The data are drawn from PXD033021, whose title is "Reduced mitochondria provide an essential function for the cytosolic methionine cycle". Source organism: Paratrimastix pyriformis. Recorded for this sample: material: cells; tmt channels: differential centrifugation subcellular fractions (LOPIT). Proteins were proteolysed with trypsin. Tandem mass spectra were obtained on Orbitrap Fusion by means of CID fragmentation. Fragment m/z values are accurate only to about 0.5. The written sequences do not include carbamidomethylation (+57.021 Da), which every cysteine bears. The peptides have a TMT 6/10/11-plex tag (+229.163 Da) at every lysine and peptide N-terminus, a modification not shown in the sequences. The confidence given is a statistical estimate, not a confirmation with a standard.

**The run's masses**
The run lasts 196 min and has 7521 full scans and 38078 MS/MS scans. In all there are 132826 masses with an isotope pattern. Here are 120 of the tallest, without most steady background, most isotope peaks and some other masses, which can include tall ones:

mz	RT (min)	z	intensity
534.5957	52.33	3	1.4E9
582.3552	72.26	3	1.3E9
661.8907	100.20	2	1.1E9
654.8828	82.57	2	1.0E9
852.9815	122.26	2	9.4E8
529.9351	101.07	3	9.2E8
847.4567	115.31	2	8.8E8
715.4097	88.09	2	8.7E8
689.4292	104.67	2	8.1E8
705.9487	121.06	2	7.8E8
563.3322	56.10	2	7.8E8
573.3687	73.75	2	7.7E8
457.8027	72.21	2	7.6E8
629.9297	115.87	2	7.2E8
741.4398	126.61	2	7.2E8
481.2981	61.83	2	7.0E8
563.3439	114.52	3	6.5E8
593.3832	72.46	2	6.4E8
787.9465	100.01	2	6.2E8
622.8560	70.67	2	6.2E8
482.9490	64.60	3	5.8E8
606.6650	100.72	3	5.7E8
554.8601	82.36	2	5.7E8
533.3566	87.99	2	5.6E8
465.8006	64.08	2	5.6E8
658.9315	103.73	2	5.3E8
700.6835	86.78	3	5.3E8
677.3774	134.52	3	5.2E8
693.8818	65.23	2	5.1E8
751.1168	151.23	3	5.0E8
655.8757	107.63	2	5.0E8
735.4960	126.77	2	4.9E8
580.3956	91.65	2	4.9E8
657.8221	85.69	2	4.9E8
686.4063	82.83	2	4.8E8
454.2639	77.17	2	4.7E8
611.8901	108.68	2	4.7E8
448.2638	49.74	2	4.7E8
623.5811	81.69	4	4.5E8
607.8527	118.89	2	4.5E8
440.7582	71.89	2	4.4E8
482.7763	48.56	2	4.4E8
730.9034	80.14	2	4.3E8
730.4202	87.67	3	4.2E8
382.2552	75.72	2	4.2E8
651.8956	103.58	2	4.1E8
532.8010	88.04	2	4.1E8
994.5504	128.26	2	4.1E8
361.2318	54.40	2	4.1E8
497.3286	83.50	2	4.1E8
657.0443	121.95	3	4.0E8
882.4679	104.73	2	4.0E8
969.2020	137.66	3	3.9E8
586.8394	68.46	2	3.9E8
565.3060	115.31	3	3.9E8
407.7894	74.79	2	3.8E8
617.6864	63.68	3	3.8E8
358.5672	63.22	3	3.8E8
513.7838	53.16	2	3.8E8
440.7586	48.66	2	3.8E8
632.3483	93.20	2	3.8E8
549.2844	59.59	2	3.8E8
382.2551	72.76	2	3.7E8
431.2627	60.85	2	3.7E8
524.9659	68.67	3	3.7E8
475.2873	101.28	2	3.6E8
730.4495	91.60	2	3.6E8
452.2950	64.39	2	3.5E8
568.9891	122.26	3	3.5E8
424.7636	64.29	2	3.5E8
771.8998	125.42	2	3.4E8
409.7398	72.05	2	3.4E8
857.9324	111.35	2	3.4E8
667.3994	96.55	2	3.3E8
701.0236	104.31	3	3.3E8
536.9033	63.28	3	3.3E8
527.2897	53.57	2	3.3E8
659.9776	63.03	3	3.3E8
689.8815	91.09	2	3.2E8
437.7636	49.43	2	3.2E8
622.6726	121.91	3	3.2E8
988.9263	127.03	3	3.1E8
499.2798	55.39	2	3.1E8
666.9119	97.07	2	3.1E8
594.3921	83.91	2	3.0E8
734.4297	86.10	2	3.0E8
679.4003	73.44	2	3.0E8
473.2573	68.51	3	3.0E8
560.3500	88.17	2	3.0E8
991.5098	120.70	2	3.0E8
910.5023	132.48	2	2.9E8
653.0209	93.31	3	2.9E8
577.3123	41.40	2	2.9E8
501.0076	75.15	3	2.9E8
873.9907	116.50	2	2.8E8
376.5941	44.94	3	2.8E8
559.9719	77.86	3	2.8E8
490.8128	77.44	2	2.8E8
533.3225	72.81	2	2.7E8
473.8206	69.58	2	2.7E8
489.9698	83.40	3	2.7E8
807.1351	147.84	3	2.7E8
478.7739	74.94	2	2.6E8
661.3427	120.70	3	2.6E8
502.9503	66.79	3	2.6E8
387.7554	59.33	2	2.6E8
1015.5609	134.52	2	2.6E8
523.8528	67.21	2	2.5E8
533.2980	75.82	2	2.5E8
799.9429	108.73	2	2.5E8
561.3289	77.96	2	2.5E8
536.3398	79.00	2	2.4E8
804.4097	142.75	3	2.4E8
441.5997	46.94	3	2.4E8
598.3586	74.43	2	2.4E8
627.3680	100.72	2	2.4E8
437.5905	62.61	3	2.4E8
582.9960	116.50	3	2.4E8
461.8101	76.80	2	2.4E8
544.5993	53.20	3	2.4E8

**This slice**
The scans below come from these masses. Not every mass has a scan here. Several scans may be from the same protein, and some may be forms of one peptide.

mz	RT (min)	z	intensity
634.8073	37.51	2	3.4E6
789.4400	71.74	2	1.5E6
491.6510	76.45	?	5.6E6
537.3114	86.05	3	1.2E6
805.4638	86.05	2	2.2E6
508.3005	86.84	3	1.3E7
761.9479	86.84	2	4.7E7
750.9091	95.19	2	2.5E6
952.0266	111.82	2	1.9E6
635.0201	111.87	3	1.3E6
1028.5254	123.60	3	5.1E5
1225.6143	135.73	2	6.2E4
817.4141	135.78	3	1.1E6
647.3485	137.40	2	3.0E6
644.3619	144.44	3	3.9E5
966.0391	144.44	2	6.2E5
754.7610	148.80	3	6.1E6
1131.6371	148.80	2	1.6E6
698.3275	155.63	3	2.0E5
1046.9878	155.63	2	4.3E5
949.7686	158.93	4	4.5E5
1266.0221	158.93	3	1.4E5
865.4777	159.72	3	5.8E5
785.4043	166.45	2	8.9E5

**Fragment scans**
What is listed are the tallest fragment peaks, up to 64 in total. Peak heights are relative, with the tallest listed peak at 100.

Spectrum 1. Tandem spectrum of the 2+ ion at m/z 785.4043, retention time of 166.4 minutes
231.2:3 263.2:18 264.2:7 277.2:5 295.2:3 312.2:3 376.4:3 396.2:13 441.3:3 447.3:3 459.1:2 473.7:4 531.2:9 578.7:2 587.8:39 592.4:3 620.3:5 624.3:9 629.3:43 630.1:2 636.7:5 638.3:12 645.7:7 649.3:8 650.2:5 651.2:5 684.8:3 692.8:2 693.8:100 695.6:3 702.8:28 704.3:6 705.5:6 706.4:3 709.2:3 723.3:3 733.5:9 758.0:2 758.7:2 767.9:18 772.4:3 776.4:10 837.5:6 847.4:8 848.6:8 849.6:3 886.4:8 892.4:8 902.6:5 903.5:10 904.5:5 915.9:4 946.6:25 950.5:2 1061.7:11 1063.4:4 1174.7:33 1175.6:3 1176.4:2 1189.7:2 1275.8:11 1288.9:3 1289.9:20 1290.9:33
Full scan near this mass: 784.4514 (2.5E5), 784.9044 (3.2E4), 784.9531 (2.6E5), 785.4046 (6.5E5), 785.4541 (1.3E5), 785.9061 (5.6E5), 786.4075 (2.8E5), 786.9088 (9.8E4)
First choice: FDGALNVDITEF
Confidence: near certain
Peak annotations:
277.2	y2-18
295.2	y2
396.2	y3
531.2	b3-18
592.4	a4
620.3	b4
624.3	y5
723.3	y6
733.5	b5
776.4	p-18^2
837.5	y7
847.4	b6
946.6	b7
950.5	y8
1174.7	b9
1275.8	b10

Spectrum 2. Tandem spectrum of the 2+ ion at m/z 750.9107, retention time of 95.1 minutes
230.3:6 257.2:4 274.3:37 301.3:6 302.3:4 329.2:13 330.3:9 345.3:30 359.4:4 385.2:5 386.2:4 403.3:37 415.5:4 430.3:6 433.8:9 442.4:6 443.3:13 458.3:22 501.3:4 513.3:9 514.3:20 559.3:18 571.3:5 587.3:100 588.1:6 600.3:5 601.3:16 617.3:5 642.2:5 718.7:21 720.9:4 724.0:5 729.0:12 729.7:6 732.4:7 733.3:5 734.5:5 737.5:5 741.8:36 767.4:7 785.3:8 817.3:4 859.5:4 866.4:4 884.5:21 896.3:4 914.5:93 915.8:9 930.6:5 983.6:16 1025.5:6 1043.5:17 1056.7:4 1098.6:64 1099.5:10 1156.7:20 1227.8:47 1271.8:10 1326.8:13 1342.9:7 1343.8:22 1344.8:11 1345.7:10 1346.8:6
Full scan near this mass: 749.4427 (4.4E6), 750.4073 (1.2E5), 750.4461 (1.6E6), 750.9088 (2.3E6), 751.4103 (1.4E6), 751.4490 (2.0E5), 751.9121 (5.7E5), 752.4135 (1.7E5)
First choice: DLEPTVVDEVR
Confidence: near certain
Peak annotations:
257.2	y2-17
274.3	y2
345.3	b1
385.2	y3-18
403.3	y3
430.3	a2
458.3	b2
501.3	y4-17
513.3	y9-18^2
559.3	a3
587.3	b3
588.1	b3 iso1
600.3	y5-17
617.3	y5
741.8	p-18^2
767.4	b5-18
785.3	b5
817.3	y7
866.4	b6-18
884.5	b6
914.5	y8
983.6	b7
1025.5	y9-18
1043.5	y9
1098.6	b8
1099.5	b8 iso1
1156.7	y10
1227.8	b9
1326.8	b10

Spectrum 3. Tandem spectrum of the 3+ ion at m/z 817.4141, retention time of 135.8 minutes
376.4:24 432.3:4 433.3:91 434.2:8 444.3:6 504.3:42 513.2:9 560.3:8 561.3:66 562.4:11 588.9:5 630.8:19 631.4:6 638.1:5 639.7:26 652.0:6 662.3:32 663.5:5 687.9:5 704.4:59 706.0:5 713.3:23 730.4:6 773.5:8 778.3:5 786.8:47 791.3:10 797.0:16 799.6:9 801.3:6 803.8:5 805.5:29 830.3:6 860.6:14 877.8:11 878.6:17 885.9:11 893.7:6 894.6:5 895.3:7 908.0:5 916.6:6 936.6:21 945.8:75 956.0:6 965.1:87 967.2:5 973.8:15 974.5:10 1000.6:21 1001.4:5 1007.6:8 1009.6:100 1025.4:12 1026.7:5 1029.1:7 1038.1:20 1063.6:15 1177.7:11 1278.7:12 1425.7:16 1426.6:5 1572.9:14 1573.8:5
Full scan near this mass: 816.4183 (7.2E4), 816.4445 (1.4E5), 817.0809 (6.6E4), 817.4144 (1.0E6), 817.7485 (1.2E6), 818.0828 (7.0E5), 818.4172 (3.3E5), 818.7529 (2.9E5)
First choice: TIGGGDDAFNTFFSETGAGK
Confidence: near certain
Peak annotations:
376.4	y1
433.3	y2
434.2	y2 iso1
444.3	b2
504.3	y3
513.2	y8^2
561.3	y4
562.4	y4 iso1
630.8	b11-18^2
639.7	b11^2
662.3	y5
663.5	y5 iso1
704.4	b12-18^2
713.3	b12^2
730.4	b6
773.5	y6-18
786.8	b13^2
791.3	y6
803.8	y13^2
860.6	y7-18
878.6	y7
885.9	b15-18^2
916.6	b8
936.6	b16-18^2
945.8	b16^2
965.1	b17-18^2
973.8	b17^2
1000.6	b18-18^2
1007.6	y8-18
1009.6	b18^2
1025.4	y8
1029.1	b19-18^2
1038.1	b19^2
1063.6	b9
1177.7	b10
1278.7	b11
1425.7	b12
1426.6	b12 iso1
1572.9	b13
1573.8	b13 iso1

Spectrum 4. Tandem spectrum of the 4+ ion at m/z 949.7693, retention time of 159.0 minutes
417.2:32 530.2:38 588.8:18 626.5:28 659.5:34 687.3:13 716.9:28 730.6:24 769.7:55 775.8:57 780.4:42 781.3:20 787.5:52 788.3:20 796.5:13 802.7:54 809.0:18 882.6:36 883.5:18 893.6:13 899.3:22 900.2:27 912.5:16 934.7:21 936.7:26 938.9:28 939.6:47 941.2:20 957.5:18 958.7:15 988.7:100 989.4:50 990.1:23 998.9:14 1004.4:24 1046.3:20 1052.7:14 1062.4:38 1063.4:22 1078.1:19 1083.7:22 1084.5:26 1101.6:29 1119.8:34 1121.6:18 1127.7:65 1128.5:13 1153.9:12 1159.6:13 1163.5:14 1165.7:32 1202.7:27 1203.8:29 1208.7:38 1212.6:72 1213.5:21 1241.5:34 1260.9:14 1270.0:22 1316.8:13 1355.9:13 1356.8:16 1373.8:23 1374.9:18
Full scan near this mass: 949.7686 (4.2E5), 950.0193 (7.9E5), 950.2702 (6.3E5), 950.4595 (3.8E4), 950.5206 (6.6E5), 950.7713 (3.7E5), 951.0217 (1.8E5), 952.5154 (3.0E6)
First choice: KLADNCTGLQGFLVFNSVGGGTGSGLGSLLLER
Confidence: near certain
Peak annotations:
417.2	y3
530.2	y4
730.6	y6
780.4	y17^2 or b10^2
787.5	y7
788.3	y7 iso1
809.0	b11^2
882.6	b12^2 or y8-18
957.5	y9
988.7	b14^2
1062.4	b15^2
1101.6	y11
1202.7	y12
1212.6	b18^2
1316.8	y14
1373.8	y15
1374.9	y15 iso1

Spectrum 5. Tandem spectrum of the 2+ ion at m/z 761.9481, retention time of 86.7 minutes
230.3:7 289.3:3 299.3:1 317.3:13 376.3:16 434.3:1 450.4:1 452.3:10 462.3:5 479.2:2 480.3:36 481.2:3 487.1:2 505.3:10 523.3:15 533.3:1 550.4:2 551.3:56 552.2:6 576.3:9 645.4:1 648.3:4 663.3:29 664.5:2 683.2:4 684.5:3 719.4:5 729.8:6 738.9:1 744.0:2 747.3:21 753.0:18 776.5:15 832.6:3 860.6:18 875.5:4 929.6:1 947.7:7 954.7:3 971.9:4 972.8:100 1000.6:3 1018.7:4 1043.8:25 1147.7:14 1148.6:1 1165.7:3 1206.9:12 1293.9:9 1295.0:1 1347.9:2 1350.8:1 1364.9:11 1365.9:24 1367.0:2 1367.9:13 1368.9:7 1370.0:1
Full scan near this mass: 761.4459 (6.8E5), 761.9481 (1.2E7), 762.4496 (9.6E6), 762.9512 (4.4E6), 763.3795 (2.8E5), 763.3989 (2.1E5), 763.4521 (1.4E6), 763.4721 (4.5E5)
First choice: SYAPVISAEK
Confidence: near certain
Peak annotations:
289.3	a1
317.3	b1
376.3	y1
452.3	a2
462.3	b2-18
480.3	b2
481.2	b2 iso1
505.3	y2
523.3	a3
533.3	b3-18
551.3	b3
552.2	b3 iso1
576.3	y3
648.3	b4
663.3	y4
664.5	y4 iso1
719.4	a5
747.3	b5
753.0	p-18^2
776.5	y5
832.6	a6
860.6	b6
875.5	y6
929.6	b7-18
947.7	b7
954.7	y7-18
972.8	y7
1000.6	b8-18
1018.7	b8
1043.8	y8
1147.7	b9
1148.6	b9 iso1
1206.9	y9

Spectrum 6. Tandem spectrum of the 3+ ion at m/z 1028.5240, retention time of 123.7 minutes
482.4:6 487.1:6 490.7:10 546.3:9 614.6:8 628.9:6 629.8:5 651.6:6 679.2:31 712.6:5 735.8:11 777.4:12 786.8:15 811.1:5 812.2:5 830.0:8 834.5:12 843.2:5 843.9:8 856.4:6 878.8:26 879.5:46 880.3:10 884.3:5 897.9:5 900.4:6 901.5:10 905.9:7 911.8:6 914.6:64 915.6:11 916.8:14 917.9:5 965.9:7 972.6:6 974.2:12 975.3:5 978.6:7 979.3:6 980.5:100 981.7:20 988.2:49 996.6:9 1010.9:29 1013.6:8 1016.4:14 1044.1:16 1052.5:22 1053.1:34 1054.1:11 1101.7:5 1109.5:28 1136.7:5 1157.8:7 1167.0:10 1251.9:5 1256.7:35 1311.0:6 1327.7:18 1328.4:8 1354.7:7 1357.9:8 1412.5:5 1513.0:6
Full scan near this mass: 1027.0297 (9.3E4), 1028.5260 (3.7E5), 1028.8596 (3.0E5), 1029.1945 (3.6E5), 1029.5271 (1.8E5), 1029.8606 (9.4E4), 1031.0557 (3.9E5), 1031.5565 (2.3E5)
First choice: AYHEQLSVAEITNAAFEPASMM(+15.99)AK
Confidence: toss-up
Competing matches: AYHEQLSVAEITNAAFEPASM(+15.99)MAK - toss-up
Peak annotations (top candidate):
490.7	y7^2
628.9	y9^2
679.2	b10^2
735.8	b11^2
777.4	b12-18^2
786.8	b12^2
834.5	b13-18^2
878.8	b14^2
914.6	b15^2
980.5	y7
988.2	b16^2
1013.6	y17^2
1052.5	b17^2
1109.5	y8
1136.7	b19^2
1157.8	b8
1256.7	y9
1327.7	y10
1354.7	b23^2

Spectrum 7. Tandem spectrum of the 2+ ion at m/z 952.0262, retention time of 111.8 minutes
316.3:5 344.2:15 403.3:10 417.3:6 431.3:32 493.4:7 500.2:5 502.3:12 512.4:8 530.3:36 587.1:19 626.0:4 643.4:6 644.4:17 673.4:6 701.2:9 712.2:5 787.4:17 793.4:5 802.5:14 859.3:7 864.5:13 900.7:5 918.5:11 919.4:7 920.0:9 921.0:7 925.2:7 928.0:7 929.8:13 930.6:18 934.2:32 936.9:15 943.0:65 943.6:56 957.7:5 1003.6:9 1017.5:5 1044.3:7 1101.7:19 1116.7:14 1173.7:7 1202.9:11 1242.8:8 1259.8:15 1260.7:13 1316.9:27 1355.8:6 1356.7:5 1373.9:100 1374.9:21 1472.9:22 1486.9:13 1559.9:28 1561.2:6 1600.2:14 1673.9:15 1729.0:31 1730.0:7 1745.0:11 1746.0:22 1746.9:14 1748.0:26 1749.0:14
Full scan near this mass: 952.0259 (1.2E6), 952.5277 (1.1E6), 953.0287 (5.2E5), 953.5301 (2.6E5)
Relative to scan 4, the neutral mass is about 1893.01 Da lighter. Recurring here: that scan's y3, y9, y11, y12, y14 and y15.
First choice: NSVGGGTGSGLGSLLLER
Confidence: near certain
Peak annotations:
316.3	a1
344.2	b1
403.3	a2
417.3	y3
431.3	b2
502.3	a3
530.3	y4 or b3
643.4	y5
644.4	b5
673.4	a6
802.5	b7
900.7	y8
918.5	a9
943.0	p-18^2
957.7	y9
1003.6	b10
1101.7	y11
1116.7	b11
1173.7	b12
1202.9	y12
1242.8	y13-17 or b13-18
1259.8	y13
1260.7	b13
1316.9	y14
1373.9	y15
1374.9	y15 iso1
1472.9	y16
1486.9	b15
1559.9	y17
1729.0	b17
1730.0	b17 iso1

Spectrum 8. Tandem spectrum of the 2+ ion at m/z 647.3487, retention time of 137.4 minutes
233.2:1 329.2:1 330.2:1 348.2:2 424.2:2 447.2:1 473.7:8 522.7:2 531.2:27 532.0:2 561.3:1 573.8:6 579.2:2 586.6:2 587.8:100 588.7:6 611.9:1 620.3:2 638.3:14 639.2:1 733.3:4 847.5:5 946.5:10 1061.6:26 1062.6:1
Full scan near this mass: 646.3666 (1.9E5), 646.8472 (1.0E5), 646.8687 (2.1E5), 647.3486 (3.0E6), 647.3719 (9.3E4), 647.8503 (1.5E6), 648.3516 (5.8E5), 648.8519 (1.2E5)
Relative to scan 1, this peptide measures about 276.11 Da lighter. Recurring here: scan 1's b4, b5, b6 and b7. Shifted by that mass: that scan's y5 to 348.2 (y3 here), y6 to 447.2 (y4 here).
First choice: FDGALNVDIT
Confidence: near certain
Peak annotations:
233.2	y2
348.2	y3
447.2	y4
531.2	b3-18
620.3	b4
638.3	p-18^2
733.3	b5
847.5	b6
946.5	b7
1061.6	b8
1062.6	b8 iso1

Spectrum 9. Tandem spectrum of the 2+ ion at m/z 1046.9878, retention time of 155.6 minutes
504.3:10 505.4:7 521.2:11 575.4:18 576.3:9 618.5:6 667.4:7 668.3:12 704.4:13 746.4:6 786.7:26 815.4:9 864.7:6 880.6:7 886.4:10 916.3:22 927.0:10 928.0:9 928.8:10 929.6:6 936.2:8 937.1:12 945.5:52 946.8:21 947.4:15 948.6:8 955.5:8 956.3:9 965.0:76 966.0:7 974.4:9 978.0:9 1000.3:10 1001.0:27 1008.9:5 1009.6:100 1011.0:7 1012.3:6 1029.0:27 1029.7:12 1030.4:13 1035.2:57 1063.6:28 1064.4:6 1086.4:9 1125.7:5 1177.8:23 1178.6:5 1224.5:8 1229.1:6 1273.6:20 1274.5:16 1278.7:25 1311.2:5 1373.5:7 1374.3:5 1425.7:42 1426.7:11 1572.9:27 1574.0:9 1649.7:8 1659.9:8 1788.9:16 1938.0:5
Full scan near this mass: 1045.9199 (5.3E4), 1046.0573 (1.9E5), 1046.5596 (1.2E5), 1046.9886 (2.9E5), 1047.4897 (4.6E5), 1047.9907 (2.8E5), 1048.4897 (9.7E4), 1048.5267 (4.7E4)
Against scan 3, this peptide measures about 357.26 Da lighter. Recurring here: that scan's b9, b11, b12 and b13. Shifted by that mass: scan 3's y7 to 521.2 (y6 here), y8 to 668.3 (y7 here).
First choice: TIGGGDDAFNTFFSETGAG
Confidence: near certain
Peak annotations:
504.3	y6-17
521.2	y6
668.3	y7
815.4	y8
916.3	y9 or b8
1012.3	y10-18
1030.4	y10
1063.6	b9
1064.4	b9 iso1
1177.8	b10 or y11
1278.7	b11
1425.7	b12
1426.7	b12 iso1
1572.9	b13
1574.0	b13 iso1
1649.7	y17
1659.9	b14
1788.9	b15

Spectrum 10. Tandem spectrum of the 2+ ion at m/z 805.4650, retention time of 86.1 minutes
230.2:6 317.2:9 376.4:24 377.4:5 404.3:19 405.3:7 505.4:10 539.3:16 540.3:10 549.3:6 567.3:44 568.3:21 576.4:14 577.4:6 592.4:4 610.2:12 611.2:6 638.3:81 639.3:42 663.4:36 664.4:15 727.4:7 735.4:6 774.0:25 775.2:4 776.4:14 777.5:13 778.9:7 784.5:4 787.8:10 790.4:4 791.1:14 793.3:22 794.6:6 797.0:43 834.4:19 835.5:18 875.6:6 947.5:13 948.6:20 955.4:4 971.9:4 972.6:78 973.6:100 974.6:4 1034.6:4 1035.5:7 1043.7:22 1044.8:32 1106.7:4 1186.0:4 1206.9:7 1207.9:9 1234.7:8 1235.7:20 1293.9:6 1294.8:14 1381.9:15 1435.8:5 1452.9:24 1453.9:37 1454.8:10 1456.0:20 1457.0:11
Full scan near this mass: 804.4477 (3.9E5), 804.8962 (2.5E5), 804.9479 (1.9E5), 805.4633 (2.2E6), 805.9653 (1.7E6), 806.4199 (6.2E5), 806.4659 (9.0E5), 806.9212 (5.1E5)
Against scan 5, this peptide measures about 87.03 Da heavier. The peaks in common include that scan's y1, y2, y3, y4, y5, y6, y7 and y8. Shifted by that mass: scan 5's b2 to 567.3 (b3 here), b3 to 638.3 (b4 here), b4 to 735.4 (b5 here), b5 to 834.4 (b6 here), b6 to 947.5 (b7 here).
First choice: SSYAPVISAEK
Confidence: near certain
Peak annotations:
317.2	b1
376.4	y1
377.4	y1 iso1
404.3	b2
405.3	b2 iso1
505.4	y2
539.3	a3
549.3	b3-18
567.3	b3
568.3	b3 iso1
576.4	y3
577.4	y3 iso1
638.3	b4
639.3	b4 iso1
663.4	y4
664.4	y4 iso1
735.4	b5
776.4	y5
834.4	b6
875.6	y6
947.5	b7
972.6	y7
1034.6	b8
1043.7	y8
1234.7	b10

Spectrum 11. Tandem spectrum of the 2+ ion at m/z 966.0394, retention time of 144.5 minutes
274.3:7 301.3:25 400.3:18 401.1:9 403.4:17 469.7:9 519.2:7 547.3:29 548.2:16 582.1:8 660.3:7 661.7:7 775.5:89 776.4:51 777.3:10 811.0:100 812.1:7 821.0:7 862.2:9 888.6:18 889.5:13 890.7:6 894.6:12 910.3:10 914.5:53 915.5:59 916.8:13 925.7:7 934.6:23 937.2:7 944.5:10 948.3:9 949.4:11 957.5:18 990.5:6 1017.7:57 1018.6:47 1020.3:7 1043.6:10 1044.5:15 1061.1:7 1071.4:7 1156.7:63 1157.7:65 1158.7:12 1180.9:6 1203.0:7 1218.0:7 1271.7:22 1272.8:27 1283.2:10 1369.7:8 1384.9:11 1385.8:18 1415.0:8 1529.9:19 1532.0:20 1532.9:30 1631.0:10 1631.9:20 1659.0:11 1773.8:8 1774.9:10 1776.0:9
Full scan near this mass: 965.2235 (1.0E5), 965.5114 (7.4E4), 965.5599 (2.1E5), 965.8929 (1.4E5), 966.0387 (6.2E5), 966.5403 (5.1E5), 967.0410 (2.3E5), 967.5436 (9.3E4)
Relative to scan 2, the neutral mass is about 430.26 Da heavier. Recurring here: scan 2's y2, y3, y8, y9 and y10. Shifted by that mass: scan 2's b1 to 775.5 (b5 here), b2 to 888.6 (b6 here), b3 to 1017.7 (b7 here).
First choice: AVFLDLEPTVVDEVR
Confidence: near certain
Peak annotations:
274.3	y2
301.3	b1
400.3	b2
403.4	y3
547.3	b3
775.5	b5
776.4	b5 iso1
888.6	b6
889.5	b6 iso1
914.5	y8
1017.7	b7
1018.6	b7 iso1
1043.6	y9
1156.7	y10
1271.7	y11
1384.9	y12
1532.0	y13
1631.0	y14

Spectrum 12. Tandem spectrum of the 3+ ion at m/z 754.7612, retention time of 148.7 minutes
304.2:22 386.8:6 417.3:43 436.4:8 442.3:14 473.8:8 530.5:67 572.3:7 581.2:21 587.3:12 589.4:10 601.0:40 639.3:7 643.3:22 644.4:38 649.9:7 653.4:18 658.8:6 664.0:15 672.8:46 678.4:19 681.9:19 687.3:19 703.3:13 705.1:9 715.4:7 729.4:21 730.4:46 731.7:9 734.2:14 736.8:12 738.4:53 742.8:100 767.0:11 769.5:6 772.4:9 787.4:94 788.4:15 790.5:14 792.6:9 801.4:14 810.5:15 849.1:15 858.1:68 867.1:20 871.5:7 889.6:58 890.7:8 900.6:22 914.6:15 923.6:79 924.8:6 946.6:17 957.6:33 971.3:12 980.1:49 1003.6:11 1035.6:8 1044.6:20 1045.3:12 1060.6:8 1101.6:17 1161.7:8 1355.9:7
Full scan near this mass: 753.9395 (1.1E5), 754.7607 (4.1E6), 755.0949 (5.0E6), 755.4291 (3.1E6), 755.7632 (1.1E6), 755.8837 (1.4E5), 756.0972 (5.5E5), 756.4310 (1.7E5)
Relative to scan 7, the neutral mass is about 359.22 Da heavier. Recurring here: that scan's y3, y5, y8, y9 and y11. Moved by the same mass: that scan's b1 to 703.3 (b4 here), b2 to 790.5 (b5 here), b5 to 1003.6 (b8 here), b7 to 1161.7 (b10 here).
First choice: LVFNSVGGGTGSGLGSLLLER
Confidence: near certain
Peak annotations:
304.2	y2
417.3	y3
442.3	b2
473.8	b7^2
530.5	y4
581.2	b10^2
589.4	b3
601.0	b11-18^2
643.3	y5
644.4	b12-18^2
649.9	y14-18^2
653.4	b12^2
658.8	y14^2
672.8	b13-18^2
678.4	y15-18^2
681.9	b13^2
687.3	y15^2
703.3	b4
730.4	y6
736.8	y16^2
738.4	b14^2
767.0	b15^2
769.5	y7-18
787.4	y7
788.4	y7 iso1
790.5	b5
810.5	b16^2
858.1	b17-18^2
867.1	b17^2
871.5	b6-18
889.6	b6
890.7	b6 iso1
900.6	y8
914.6	b18-18^2
923.6	b18^2
946.6	b7
957.6	y9
971.3	b19-18^2
980.1	b19^2
1003.6	b8
1035.6	b20-18^2
1044.6	y10 or b20^2
1060.6	b9
1101.6	y11
1161.7	b10
1355.9	y15-18

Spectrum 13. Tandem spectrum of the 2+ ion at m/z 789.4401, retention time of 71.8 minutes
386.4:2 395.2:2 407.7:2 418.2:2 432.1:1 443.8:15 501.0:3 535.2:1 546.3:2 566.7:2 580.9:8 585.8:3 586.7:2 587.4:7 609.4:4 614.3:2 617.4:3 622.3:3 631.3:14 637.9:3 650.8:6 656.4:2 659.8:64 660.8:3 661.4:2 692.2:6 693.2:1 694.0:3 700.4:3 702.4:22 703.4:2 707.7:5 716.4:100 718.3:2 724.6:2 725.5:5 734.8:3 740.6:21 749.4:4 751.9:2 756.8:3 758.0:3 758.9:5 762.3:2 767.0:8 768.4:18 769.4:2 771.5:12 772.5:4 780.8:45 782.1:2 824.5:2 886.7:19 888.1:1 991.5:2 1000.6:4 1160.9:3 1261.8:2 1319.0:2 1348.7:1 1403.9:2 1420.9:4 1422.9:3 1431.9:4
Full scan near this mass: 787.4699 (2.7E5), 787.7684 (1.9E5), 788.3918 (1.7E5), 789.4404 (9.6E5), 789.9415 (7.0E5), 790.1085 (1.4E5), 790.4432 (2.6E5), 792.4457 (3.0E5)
First choice: KLADNCTGLQ
Confidence: near certain
Peak annotations:
418.2	y4
580.9	b6^2
587.4	b1
631.3	b7^2
659.8	b8^2
692.2	y6
693.2	y6 iso1
700.4	b2
716.4	b9^2
771.5	b3
772.5	b3 iso1
780.8	p-18^2
886.7	b4
991.5	y9
1000.6	b5
1431.9	b9

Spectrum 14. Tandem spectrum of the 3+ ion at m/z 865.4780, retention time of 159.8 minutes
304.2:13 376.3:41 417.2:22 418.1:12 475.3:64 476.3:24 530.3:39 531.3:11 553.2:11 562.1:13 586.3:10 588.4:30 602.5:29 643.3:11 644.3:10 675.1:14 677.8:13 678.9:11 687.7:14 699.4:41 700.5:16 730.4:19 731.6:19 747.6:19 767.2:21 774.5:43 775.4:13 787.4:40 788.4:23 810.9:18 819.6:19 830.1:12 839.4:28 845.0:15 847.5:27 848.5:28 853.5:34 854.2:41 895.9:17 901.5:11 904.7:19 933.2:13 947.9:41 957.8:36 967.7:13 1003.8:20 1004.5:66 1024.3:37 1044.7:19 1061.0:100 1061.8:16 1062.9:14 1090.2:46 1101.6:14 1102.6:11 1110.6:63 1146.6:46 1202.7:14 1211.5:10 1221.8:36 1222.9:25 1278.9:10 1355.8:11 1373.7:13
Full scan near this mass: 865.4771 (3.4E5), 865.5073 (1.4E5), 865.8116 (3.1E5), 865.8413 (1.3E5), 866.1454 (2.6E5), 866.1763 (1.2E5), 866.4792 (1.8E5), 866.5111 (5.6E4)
Against scan 12, the neutral mass is about 332.15 Da heavier. Recurring here: that scan's y3, y4, y5, y6, y7, y9, y11 and y15^2. Shifted by that mass, divided by the ion's charge: that scan's b2 to 774.5 (b5 here), b6 to 1221.8 (b9 here), b7 to 1278.9 (b10 here), b10^2 to 747.6 (b13^2 here), b12^2 to 819.6 (b15^2 here).
First choice: QGFLVFNSVGGGTGSGLGSLLLER
Confidence: near certain
Peak annotations:
304.2	y2
417.2	y3
530.3	y4
531.3	y4 iso1
562.1	b3 or b8^2
643.3	y5
687.7	y15^2
730.4	y6
747.6	b13^2
774.5	b5
775.4	b5 iso1
787.4	y7
788.4	y7 iso1
819.6	b15^2
904.7	b17^2
933.2	b18^2
957.8	y9
967.7	b19-18^2
1024.3	b20-18^2
1044.7	y10
1101.6	y11
1102.6	y11 iso1
1146.6	b22^2
1202.7	y12
1221.8	b9
1222.9	b9 iso1
1278.9	b10
1373.7	y15

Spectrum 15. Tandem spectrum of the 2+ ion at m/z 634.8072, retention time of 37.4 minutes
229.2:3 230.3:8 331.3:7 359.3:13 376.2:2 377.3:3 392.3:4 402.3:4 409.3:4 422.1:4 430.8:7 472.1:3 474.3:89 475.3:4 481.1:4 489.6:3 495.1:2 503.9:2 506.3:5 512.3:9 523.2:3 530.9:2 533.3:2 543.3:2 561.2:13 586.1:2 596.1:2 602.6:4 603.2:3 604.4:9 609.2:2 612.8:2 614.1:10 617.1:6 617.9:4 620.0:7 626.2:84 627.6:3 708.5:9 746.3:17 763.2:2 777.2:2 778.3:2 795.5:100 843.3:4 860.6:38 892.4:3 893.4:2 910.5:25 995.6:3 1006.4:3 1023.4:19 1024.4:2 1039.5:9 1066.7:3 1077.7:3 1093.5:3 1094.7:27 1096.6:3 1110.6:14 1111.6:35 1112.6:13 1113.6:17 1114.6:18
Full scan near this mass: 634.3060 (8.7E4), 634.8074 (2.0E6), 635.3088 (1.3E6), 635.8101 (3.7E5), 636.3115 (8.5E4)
First choice: EDSANNYAR
Confidence: near certain
Peak annotations:
229.2	y2-17
331.3	a1
359.3	b1
392.3	y3-17
409.3	y3
474.3	b2
475.3	b2 iso1
506.3	y4-17
523.2	y4
533.3	a3
543.3	b3-18
561.2	b3
604.4	a4
626.2	p-18^2
708.5	y6
746.3	b5
795.5	y7
843.3	b6-17
860.6	b6
892.4	y8-18
910.5	y8
995.6	a7
1006.4	b7-17
1023.4	b7
1024.4	b7 iso1
1094.7	b8

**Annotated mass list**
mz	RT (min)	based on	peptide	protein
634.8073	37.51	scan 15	EDSANNYAR	Tubulin alpha chain (A0ABQ8UMB2)
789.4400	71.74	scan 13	KLADNCTGLQ	Tubulin alpha chain (A0ABQ8UMB2)
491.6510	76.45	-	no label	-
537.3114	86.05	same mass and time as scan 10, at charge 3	SSYAPVISAEK	Tubulin alpha chain (A0ABQ8UMB2)
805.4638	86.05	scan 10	SSYAPVISAEK	Tubulin alpha chain (A0ABQ8UMB2)
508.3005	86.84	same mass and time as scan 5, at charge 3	SYAPVISAEK	Tubulin alpha chain (A0ABQ8UMB2)
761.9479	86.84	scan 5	SYAPVISAEK	Tubulin alpha chain (A0ABQ8UMB2)
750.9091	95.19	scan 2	DLEPTVVDEVR	Tubulin alpha chain (A0ABQ8UMB2)
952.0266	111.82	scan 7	NSVGGGTGSGLGSLLLER	Tubulin alpha chain (A0ABQ8UMB2)
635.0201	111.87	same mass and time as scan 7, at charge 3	NSVGGGTGSGLGSLLLER	Tubulin alpha chain (A0ABQ8UMB2)
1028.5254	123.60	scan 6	AYHEQLSVAEITNAAFEPASMM(+15.99)AK (site uncertain)	Tubulin alpha chain (A0ABQ8UMB2)
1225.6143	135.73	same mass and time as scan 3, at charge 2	TIGGGDDAFNTFFSETGAGK	Tubulin alpha chain (A0ABQ8UMB2)
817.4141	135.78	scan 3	TIGGGDDAFNTFFSETGAGK	Tubulin alpha chain (A0ABQ8UMB2)
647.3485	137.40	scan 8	FDGALNVDIT	Tubulin alpha chain (A0ABQ8UMB2)
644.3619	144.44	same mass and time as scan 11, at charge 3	AVFLDLEPTVVDEVR	Tubulin alpha chain (A0ABQ8UMB2)
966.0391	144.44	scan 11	AVFLDLEPTVVDEVR	Tubulin alpha chain (A0ABQ8UMB2)
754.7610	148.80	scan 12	LVFNSVGGGTGSGLGSLLLER	Tubulin alpha chain (A0ABQ8UMB2)
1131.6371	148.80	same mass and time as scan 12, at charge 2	LVFNSVGGGTGSGLGSLLLER	Tubulin alpha chain (A0ABQ8UMB2)
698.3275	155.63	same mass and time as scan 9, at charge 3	TIGGGDDAFNTFFSETGAG	Tubulin alpha chain (A0ABQ8UMB2)
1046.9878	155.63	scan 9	TIGGGDDAFNTFFSETGAG	Tubulin alpha chain (A0ABQ8UMB2)
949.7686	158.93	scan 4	KLADNCTGLQGFLVFNSVGGGTGSGLGSLLLER	Tubulin alpha chain (A0ABQ8UMB2)
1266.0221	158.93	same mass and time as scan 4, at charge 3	KLADNCTGLQGFLVFNSVGGGTGSGLGSLLLER	Tubulin alpha chain (A0ABQ8UMB2)
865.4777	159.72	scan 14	QGFLVFNSVGGGTGSGLGSLLLER	Tubulin alpha chain (A0ABQ8UMB2)
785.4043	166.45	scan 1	FDGALNVDITEF	Tubulin alpha chain (A0ABQ8UMB2)

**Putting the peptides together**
- Scans 1, 2, 3, 4, 5, 6, 7, 8, 9, 10, 11, 12, 13, 14 and 15: 15 peptides of Tubulin alpha chain (PAPYR_3322, A0ABQ8UMB2). These scans cover residues 41-60, 65-79, 97-105, 124-156, 244-255 and 270-304 of its 458 residues.